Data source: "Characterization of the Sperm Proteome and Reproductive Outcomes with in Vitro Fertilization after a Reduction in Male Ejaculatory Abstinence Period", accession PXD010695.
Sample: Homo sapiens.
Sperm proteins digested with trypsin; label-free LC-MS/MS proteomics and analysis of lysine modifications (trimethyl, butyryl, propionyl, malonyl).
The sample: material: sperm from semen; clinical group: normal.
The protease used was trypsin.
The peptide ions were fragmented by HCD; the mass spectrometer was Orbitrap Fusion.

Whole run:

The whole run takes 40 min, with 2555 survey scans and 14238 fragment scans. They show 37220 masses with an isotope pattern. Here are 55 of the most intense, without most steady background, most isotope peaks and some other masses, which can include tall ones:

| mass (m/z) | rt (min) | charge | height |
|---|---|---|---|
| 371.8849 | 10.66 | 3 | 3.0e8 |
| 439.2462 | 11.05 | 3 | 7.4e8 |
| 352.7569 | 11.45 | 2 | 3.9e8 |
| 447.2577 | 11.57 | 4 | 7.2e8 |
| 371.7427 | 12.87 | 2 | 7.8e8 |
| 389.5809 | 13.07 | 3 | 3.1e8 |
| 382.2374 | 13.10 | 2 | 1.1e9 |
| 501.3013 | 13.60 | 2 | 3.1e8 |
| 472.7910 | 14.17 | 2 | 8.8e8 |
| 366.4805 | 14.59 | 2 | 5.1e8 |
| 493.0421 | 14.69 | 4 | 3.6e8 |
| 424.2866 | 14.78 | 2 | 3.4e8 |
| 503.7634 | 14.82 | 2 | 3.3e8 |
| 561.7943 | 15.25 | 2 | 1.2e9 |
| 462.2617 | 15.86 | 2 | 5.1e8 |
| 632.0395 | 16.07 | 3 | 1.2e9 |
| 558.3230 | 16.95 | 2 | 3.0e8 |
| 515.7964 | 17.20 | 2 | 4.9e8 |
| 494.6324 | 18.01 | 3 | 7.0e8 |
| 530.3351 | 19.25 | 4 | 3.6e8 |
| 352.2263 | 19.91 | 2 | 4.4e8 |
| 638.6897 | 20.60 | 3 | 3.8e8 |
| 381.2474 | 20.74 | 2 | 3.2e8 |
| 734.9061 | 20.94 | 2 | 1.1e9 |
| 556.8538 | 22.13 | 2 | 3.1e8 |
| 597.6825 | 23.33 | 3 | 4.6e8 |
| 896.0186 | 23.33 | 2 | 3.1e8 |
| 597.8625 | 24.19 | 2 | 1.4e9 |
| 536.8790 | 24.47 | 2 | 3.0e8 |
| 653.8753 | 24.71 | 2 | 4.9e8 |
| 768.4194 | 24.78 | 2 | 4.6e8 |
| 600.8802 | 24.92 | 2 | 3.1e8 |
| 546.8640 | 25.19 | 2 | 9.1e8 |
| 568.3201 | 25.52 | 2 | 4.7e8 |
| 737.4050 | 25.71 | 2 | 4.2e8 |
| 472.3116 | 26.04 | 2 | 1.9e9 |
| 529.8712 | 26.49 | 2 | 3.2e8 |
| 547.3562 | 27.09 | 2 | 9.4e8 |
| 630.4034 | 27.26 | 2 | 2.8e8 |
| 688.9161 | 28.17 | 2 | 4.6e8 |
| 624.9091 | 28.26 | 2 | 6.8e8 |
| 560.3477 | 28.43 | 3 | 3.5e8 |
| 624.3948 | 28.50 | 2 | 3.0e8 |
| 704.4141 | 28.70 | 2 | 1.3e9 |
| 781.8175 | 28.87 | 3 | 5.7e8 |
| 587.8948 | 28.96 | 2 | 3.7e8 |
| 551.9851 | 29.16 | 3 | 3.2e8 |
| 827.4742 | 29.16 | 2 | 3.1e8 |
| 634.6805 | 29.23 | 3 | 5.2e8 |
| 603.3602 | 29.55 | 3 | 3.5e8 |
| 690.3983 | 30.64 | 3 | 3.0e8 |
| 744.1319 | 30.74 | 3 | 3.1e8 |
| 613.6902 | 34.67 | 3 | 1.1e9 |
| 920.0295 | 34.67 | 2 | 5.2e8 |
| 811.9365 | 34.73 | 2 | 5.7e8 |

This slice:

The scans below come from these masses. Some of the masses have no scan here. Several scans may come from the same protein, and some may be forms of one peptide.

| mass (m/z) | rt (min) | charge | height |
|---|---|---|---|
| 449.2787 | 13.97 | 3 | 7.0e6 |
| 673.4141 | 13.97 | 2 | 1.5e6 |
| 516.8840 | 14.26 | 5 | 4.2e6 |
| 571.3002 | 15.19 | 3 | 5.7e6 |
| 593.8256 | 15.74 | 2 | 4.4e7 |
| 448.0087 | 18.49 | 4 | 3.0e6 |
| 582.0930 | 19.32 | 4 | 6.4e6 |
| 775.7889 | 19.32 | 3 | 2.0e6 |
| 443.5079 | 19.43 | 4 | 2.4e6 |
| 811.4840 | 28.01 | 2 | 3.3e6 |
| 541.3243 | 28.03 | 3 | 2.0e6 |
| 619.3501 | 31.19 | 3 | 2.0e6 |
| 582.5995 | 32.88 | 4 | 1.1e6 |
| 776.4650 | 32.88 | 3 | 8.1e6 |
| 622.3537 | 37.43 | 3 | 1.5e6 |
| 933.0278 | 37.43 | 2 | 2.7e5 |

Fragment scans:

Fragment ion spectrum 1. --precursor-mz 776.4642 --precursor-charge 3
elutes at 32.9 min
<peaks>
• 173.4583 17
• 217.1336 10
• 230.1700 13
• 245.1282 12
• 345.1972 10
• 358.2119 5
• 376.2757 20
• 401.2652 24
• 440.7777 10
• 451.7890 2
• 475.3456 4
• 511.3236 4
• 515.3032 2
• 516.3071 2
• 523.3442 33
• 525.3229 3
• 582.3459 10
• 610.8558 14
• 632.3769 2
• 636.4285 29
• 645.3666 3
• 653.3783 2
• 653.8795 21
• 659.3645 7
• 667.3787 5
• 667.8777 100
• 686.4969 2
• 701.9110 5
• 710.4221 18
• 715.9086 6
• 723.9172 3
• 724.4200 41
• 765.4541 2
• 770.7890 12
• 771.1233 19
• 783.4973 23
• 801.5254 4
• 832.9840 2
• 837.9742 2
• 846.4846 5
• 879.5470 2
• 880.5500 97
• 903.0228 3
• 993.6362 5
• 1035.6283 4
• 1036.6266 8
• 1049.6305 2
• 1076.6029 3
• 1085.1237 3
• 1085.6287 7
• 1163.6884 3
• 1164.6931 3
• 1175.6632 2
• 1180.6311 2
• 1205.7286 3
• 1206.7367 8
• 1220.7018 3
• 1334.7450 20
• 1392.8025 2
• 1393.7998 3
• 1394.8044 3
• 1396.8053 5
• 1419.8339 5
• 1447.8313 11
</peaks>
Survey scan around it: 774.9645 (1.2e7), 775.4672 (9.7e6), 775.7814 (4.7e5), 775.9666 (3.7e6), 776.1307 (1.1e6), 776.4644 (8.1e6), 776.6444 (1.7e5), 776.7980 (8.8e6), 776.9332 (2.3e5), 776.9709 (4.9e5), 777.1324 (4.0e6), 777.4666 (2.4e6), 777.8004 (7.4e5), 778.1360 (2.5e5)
Match: (+229.16)-VK(+229.16)DTFNGNLPFLFK(+229.16) (confidence 99%)
Fragment assignments:
667.8777  b8++
880.5500  y5
724.4200  b9++
523.3442  y2
636.4285  y3
401.2652  b3++
783.4973  y4
376.2757  y1
1334.7450  b8
771.1233  precursor-NH3+++ isotope
610.8558  b7++
230.1700  cleaved tag
770.7890  precursor-NH3+++
245.1282  int PF
1447.8313  b9
217.1336  int PF-CO
582.3459  b6++
440.7777  y5++
659.3645  b8-NH3++
715.9086  b9-NH3++
1419.8339  a9
846.4846  b11++
993.6362  y6
358.2119  int LPF
801.5254  b3
1164.6931  y8
1163.6884  b6
525.3229  b5++
1220.7018  b7
903.0228  b12++
1049.6305  b5
451.7890  b4++
686.4969  b2
837.9742  b11-NH3++

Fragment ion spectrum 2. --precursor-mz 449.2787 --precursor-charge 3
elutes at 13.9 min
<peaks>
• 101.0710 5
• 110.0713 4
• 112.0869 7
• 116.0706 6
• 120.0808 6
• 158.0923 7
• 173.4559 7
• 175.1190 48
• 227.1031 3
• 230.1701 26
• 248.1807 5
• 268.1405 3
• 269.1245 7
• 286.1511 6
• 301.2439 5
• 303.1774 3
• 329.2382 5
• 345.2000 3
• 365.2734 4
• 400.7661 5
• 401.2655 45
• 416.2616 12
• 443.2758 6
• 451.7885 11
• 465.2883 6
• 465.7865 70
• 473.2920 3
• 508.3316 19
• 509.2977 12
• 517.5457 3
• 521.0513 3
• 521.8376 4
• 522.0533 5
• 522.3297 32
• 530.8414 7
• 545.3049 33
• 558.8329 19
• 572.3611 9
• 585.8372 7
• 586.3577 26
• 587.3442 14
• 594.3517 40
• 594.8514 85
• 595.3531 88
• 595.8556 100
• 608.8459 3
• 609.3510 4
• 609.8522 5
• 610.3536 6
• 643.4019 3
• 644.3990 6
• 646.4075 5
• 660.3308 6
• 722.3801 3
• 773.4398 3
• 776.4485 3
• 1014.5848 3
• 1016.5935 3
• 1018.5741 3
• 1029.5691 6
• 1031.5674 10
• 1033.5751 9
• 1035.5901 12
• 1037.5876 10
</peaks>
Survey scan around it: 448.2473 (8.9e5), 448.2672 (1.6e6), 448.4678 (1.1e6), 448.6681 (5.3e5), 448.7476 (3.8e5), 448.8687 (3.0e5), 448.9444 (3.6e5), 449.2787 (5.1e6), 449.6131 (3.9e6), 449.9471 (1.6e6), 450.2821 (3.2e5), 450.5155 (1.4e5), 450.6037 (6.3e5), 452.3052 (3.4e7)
Match: (+229.16)-VK(+229.16)DEIQR (confidence 99%)
Fragment assignments:
465.7865  b4++
175.1190  y1
401.2655  b3++
545.3049  y4
522.3297  b5++
586.3577  b6++
230.1701  cleaved tag
416.2616  y3
509.2977  y6++
158.0923  y1-NH3
112.0869  immonium R-NH3
443.2758  precursor-H2O+++
286.1511  y2-NH3
660.3308  y5
329.2382  b1
301.2439  a1
101.0710  immonium Q
303.1774  y2

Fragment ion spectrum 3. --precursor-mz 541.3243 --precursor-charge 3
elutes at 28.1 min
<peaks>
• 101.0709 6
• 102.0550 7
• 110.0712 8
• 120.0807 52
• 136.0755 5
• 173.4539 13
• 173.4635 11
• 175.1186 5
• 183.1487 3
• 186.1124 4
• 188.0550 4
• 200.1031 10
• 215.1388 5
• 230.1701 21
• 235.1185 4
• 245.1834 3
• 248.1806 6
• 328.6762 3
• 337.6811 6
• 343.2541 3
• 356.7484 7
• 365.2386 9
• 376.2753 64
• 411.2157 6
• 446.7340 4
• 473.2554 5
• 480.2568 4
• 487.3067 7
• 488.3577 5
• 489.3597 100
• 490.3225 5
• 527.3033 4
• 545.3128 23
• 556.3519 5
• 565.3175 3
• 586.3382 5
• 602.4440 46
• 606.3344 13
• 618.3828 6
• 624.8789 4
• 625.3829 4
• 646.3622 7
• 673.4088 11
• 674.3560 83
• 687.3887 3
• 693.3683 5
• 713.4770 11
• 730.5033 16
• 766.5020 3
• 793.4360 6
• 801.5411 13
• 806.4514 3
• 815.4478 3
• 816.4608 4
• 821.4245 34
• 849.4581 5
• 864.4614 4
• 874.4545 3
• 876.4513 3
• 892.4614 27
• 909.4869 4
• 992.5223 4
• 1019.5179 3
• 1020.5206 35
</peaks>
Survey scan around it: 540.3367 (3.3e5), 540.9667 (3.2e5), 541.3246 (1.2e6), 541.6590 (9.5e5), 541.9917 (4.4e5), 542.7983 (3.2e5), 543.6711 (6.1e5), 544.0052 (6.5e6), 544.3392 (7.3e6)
Match: (+229.16)-SK(+100.02)EFAQIIK(+229.16) (confidence 90%)
Fragment assignments:
489.3597  y2
674.3560  b3
376.2753  y1
120.0807  immonium F
602.4440  y3
1020.5206  b6
821.4245  b4
892.4614  b5
545.3128  b2
230.1701  cleaved tag
730.5033  y4
801.5411  y5
713.4770  y4-NH3
200.1031  int AQ
646.3622  a3
102.0550  immonium E
411.2157  b4++
101.0709  immonium Q
337.6811  b3++
864.4614  a5
992.5223  a6
446.7340  b5++
527.3033  b2-H2O
328.6762  b3-H2O++
874.4545  b5-H2O
245.1834  y2++

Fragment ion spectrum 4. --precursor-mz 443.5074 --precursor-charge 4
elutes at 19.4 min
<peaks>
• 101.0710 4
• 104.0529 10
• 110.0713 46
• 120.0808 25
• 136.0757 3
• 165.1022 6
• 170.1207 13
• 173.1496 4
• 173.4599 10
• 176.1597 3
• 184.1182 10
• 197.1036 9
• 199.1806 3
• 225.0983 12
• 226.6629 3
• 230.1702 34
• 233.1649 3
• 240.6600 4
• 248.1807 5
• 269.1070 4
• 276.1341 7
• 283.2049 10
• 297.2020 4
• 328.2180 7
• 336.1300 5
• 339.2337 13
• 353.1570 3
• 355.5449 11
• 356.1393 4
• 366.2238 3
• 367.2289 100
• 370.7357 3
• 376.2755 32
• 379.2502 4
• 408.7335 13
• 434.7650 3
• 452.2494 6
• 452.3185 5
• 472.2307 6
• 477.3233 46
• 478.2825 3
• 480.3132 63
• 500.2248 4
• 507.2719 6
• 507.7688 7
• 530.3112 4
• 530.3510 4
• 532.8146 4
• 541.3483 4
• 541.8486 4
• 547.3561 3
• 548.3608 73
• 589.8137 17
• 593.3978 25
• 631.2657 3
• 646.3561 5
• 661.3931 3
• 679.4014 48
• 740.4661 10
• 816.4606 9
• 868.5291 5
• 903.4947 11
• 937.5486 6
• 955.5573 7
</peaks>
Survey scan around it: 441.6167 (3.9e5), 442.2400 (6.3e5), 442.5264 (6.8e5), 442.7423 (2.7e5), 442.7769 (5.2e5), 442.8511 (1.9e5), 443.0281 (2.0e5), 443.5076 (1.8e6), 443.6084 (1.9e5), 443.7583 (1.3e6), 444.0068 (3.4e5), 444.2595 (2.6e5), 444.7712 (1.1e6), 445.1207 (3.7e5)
Match: (+229.16)-HLLFQSHMATK(+229.16) (confidence 99%)
Fragment assignments:
367.2289  b1
548.3608  y3
480.3132  b2
679.4014  y4
477.3233  y2
110.0713  immonium H
230.1702  cleaved tag
376.2755  y1
120.0808  immonium F
593.3978  b3
589.8137  y8++
339.2337  a1
408.7335  y5++
225.0983  int SH
903.4947  y6
104.0529  immonium M
184.1182  b1++
740.4661  b4
197.1036  int SH-CO
816.4606  y5
955.5573  b6
507.7688  y7-NH3++
276.1341  int FQ
937.5486  b6-H2O
507.2719  y7-H2O++
452.2494  y6++
452.3185  a2
646.3561  y9++
868.5291  b5
240.6600  b2++
500.2248  int FQSH
101.0710  immonium Q
356.1393  int SHM
269.1070  int HM
530.3510  y3-H2O
297.2020  b3++
478.2825  b6++
434.7650  b5++
370.7357  b4++
661.3931  y4-H2O
353.1570  int QSH

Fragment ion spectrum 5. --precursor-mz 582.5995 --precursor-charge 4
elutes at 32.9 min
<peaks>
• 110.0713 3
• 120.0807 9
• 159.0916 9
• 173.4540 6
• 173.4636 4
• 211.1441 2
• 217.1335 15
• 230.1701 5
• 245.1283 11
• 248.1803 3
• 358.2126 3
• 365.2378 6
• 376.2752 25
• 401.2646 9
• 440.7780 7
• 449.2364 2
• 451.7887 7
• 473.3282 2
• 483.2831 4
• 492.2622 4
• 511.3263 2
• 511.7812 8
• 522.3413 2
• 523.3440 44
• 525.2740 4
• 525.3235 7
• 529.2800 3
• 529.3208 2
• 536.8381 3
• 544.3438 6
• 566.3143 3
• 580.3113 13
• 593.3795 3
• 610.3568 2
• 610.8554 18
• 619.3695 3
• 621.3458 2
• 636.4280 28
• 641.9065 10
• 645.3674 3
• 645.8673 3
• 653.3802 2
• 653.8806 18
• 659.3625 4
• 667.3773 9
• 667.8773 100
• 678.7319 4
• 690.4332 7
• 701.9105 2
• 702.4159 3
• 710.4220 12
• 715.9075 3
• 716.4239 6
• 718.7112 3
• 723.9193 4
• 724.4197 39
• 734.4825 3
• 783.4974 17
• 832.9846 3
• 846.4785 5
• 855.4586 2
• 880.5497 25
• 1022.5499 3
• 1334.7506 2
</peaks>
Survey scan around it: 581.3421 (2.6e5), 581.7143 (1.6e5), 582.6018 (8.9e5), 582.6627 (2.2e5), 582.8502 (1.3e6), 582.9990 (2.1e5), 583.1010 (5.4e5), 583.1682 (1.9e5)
The same neutral mass as scan 1, in a different charge state and at about the same time. Shared peaks include scan 1's b9++, b11++, y1, y2, y3, y4, y5 and y5++.
Match: (+229.16)-VK(+229.16)DTFNGNLPFLFK(+229.16) (confidence 99%)
Fragment assignments:
667.8773  b8++
523.3440  y2
724.4197  b9++
636.4280  y3
376.2752  y1
880.5497  y5
610.8554  b7++
783.4974  y4
217.1335  int PF-CO
245.1283  int PF
401.2646  b3++
120.0807  immonium F
440.7780  y5++
525.3235  b5++
451.7887  b4++
230.1701  cleaved tag
846.4785  b11++
659.3625  b8-NH3++
715.9075  b9-NH3++
358.2126  int LPF
1334.7506  b8
211.1441  int LP

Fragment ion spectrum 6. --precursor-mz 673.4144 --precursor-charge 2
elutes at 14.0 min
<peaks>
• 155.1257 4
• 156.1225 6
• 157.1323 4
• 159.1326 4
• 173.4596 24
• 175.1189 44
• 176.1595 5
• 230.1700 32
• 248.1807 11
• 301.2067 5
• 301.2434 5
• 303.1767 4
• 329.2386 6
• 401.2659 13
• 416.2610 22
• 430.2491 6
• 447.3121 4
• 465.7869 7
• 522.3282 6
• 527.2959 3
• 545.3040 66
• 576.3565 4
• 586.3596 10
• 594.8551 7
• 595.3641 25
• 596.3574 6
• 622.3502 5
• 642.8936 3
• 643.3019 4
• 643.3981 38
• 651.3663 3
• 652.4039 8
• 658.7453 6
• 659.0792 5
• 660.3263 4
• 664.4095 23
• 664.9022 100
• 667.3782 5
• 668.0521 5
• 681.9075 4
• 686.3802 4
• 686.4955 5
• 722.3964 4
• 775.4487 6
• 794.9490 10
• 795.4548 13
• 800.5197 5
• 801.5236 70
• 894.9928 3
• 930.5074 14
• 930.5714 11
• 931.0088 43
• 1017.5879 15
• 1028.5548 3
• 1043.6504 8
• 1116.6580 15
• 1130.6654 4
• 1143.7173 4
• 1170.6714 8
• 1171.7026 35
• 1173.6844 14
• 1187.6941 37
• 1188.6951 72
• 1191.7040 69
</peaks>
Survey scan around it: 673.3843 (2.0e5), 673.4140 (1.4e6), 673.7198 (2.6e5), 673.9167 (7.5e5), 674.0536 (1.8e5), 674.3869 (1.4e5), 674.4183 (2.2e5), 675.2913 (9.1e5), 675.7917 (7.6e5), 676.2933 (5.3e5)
The same neutral mass as scan 2, at another charge and at about the same time. Shared peaks include that scan's b4++, b5++, b6++, y1, y2, y3, y4 and y5.
Match: (+229.16)-VK(+229.16)DEIQR (confidence 99%)
Fragment assignments:
664.9022  precursor-NH3++
801.5236  b3
545.3040  y4
175.1189  y1
1171.7026  b6
230.1700  cleaved tag
664.4095  precursor-H2O++
416.2610  y3
1017.5879  y6
930.5714  b4
586.3596  b6++
1043.6504  b5
465.7869  b4++
522.3282  b5++
329.2386  b1
301.2434  a1
686.4955  b2
303.1767  y2
660.3263  y5
1143.7173  a6
643.3019  y5-NH3
527.2959  y4-H2O

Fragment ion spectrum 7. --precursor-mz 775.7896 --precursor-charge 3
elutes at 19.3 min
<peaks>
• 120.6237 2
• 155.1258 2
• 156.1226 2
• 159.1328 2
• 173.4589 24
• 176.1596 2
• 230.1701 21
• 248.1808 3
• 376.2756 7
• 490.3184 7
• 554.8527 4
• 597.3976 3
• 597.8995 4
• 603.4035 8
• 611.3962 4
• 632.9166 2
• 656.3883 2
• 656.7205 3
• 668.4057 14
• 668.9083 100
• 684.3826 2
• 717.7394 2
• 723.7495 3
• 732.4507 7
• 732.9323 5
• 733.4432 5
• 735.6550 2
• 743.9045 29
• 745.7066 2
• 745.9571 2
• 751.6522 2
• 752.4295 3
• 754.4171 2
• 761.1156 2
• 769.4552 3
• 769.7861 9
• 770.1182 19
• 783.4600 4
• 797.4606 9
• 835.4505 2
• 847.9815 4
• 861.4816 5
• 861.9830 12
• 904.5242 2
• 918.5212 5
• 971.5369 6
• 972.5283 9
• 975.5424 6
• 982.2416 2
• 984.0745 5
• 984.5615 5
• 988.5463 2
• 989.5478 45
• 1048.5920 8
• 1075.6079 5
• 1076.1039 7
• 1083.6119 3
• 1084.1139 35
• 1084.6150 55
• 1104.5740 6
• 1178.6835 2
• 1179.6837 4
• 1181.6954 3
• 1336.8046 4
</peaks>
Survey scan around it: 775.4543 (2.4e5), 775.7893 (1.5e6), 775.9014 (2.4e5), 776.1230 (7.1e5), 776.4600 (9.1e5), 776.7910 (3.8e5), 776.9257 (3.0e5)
Match: TK(+229.16)EK(+229.16)YIDQEELNK(+229.16) (confidence 90%)
Fragment assignments:
668.9083  b7++
989.5478  y6
230.1701  cleaved tag
770.1182  precursor-NH3+++
861.9830  b10++
769.7861  precursor-H2O+++
797.4606  b9++
972.5283  y6-NH3
603.4035  y3
490.3184  y2
732.4507  y4
376.2756  y1
975.5424  b12++
971.5369  y6-H2O
1104.5740  y7
861.4816  y5
918.5212  b11++
732.9323  b8++
611.3962  b6++
1336.8046  b7
554.8527  b5++

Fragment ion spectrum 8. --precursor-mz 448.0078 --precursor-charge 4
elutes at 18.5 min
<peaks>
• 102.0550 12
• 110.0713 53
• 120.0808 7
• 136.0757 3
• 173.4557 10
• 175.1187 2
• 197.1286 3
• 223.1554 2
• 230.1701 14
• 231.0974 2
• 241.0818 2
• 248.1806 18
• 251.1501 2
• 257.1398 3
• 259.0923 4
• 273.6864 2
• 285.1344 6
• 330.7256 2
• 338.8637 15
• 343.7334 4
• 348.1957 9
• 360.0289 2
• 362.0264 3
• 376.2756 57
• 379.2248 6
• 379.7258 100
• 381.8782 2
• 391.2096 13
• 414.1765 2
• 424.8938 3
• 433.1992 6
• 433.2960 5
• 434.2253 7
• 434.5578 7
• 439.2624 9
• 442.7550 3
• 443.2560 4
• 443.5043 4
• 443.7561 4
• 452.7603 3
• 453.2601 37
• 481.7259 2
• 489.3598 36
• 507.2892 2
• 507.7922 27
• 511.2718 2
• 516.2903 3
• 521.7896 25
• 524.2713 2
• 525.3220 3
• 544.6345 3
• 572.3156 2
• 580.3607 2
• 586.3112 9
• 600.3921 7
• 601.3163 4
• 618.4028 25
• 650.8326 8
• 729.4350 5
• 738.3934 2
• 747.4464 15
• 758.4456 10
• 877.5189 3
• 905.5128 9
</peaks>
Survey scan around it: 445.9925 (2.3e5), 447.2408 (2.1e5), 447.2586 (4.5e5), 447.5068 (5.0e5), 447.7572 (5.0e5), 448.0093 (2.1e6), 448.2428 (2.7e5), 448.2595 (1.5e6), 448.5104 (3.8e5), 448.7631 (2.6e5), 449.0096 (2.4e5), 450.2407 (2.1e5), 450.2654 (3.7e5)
Match: no reliable match

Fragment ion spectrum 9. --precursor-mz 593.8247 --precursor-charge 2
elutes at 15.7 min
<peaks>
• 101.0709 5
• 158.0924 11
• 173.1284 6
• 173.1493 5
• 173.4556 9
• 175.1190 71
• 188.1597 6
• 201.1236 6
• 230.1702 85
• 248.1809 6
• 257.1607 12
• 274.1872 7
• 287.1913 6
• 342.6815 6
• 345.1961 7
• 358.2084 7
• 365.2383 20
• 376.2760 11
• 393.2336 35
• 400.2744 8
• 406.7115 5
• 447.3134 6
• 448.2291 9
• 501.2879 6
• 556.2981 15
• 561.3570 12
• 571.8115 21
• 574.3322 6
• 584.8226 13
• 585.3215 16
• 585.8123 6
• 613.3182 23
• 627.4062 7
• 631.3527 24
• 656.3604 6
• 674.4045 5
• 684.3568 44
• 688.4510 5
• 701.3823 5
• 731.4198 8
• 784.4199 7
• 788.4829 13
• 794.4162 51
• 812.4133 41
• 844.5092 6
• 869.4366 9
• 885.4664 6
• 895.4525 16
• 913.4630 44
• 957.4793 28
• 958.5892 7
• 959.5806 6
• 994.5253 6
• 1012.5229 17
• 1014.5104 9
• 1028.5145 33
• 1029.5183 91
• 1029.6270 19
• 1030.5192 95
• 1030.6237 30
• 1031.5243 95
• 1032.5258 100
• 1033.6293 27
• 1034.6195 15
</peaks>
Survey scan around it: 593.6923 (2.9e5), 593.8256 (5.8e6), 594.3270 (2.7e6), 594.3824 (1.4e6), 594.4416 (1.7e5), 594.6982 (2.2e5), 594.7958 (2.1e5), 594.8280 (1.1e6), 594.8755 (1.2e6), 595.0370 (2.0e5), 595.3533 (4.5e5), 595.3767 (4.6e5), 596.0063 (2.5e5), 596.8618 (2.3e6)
Match: (+229.16)-YYGAQTVR (confidence 99%)
Fragment assignments:
230.1702  cleaved tag
175.1190  y1
794.4162  y7
913.4630  b6
684.3568  b4
812.4133  b5
393.2336  b1
631.3527  y6
613.3182  b3
365.2383  a1
1012.5229  b7
585.3215  precursor-H2O++ isotope
895.4525  b6-H2O
556.2981  b2
584.8226  precursor-H2O++
257.1607  y2-NH3
158.0924  y1-NH3
274.1872  y2
784.4199  a5
358.2084  y3-NH3
885.4664  a6
656.3604  a4
994.5253  b7-H2O
574.3322  y5
101.0709  immonium Q

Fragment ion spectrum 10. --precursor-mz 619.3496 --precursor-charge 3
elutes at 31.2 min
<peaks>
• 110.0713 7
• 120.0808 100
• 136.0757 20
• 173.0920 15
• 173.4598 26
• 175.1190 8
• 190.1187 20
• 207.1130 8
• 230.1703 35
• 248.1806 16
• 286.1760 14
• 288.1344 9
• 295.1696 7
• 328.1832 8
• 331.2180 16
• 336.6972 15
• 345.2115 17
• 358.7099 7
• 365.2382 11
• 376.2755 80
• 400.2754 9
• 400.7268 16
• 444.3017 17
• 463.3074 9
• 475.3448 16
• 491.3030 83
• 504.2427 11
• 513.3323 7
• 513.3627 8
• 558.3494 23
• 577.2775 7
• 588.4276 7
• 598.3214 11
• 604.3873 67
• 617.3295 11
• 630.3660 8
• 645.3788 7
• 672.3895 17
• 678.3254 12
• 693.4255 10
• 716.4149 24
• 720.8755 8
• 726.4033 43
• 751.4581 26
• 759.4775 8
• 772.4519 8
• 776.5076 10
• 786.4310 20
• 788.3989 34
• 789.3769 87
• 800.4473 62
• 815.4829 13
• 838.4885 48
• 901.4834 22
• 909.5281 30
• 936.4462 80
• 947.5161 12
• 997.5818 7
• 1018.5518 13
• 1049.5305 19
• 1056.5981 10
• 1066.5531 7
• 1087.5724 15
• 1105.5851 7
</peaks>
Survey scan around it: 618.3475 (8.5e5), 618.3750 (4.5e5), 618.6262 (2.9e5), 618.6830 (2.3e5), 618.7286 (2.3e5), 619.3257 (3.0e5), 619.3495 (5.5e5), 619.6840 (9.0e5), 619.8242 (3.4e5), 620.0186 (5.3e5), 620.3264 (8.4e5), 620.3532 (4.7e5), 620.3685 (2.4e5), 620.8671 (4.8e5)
Match: (+229.16)-TLNNQFASFIDK(+229.16) (confidence 99%)
Fragment assignments:
120.0808  immonium F
491.3030  y2
376.2755  y1
604.3873  y3
800.4473  b5
838.4885  y5
230.1703  cleaved tag
909.5281  y6
751.4581  y4
558.3494  b3
672.3895  b4
444.3017  b2
331.2180  b1
1087.5724  b8-H2O
1018.5518  b7
947.5161  b6
1056.5981  y7
772.4519  a5
1105.5851  b8

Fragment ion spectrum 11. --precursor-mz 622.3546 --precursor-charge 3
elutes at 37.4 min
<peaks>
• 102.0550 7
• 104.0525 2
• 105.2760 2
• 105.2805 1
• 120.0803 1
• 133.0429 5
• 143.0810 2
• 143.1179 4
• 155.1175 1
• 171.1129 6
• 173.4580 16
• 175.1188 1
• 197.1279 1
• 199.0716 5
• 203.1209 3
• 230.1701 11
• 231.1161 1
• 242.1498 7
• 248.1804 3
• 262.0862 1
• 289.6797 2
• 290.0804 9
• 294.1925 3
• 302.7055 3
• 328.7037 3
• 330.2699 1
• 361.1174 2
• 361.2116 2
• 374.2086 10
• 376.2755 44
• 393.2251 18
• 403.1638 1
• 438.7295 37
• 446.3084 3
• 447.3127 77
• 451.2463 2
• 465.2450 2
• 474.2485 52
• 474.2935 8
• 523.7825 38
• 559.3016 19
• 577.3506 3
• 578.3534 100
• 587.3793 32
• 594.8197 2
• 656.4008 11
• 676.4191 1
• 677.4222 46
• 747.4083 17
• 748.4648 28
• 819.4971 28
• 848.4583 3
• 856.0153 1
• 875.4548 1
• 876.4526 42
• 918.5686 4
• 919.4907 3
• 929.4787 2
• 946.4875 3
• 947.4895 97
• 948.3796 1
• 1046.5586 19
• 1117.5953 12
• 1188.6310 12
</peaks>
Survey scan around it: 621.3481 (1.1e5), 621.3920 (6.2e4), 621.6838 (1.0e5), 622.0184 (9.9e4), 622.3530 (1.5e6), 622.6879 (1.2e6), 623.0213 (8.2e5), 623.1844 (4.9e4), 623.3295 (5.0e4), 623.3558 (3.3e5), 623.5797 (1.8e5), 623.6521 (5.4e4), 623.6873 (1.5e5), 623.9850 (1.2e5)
Match: (+229.16)-MLLC(+57.02)EAVAAVMAK(+229.16) (confidence 99%)
Fragment assignments:
578.3534  y3
947.4895  b6
447.3127  y2
677.4222  y4
376.2755  y1
876.4526  b5
587.3793  b3
748.4648  y5
819.4971  y6
1046.5586  b7
747.4083  b4
1117.5953  b8
1188.6310  b9
230.1701  cleaved tag
290.0804  int C(+57.02)E
474.2935  b2
102.0550  immonium E
242.1498  int AVA
171.1129  int AV
133.0429  immonium C(cam)
918.5686  y7
143.1179  int AV-CO
203.1209  int VM-CO
848.4583  a5
919.4907  a6
104.0525  immonium M
361.1174  int C(+57.02)EA
929.4787  b6-H2O
361.2116  b1
289.6797  y3++
143.0810  int AA
403.1638  int LC(+57.02)E
231.1161  int VM
262.0862  int C(+57.02)E-CO

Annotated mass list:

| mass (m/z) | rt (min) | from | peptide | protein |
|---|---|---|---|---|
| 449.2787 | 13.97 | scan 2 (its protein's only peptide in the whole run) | (+229.16)-VK(+229.16)DEIQR | CCDC39 (rests on one peptide) |
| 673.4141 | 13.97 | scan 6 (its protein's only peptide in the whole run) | (+229.16)-VK(+229.16)DEIQR | CCDC39 (rests on one peptide) |
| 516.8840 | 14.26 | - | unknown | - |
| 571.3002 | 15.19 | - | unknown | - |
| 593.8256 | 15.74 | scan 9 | (+229.16)-YYGAQTVR | FH |
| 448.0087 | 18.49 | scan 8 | unknown | - |
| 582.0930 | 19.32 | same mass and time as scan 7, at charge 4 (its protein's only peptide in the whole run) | TK(+229.16)EK(+229.16)YIDQEELNK(+229.16) | HSP90AA2P (rests on one peptide) |
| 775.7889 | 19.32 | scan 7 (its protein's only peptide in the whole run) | TK(+229.16)EK(+229.16)YIDQEELNK(+229.16) | HSP90AA2P (rests on one peptide) |
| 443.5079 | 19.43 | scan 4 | (+229.16)-HLLFQSHMATK(+229.16) | SEPTIN10 |
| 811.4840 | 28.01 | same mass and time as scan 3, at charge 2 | (+229.16)-SK(+100.02)EFAQIIK(+229.16) | FH |
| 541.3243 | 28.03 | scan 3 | (+229.16)-SK(+100.02)EFAQIIK(+229.16) | FH |
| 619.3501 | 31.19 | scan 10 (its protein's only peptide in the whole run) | (+229.16)-TLNNQFASFIDK(+229.16) | KRT78 (or a close relative), a contaminant (rests on one peptide) |
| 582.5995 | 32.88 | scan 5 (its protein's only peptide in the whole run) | (+229.16)-VK(+229.16)DTFNGNLPFLFK(+229.16) | MPI (rests on one peptide) |
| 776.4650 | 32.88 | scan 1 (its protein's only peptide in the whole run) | (+229.16)-VK(+229.16)DTFNGNLPFLFK(+229.16) | MPI (rests on one peptide) |
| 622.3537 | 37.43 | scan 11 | (+229.16)-MLLC(+57.02)EAVAAVMAK(+229.16) | RARS1 |
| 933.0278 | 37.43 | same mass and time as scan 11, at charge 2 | (+229.16)-MLLC(+57.02)EAVAAVMAK(+229.16) | RARS1 |

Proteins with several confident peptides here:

- Scans 3 and 9: 2 peptides of Fumarate hydratase, mitochondrial (FH, P07954). These scans cover residues 67-74 and 222-230 of its 510 residues.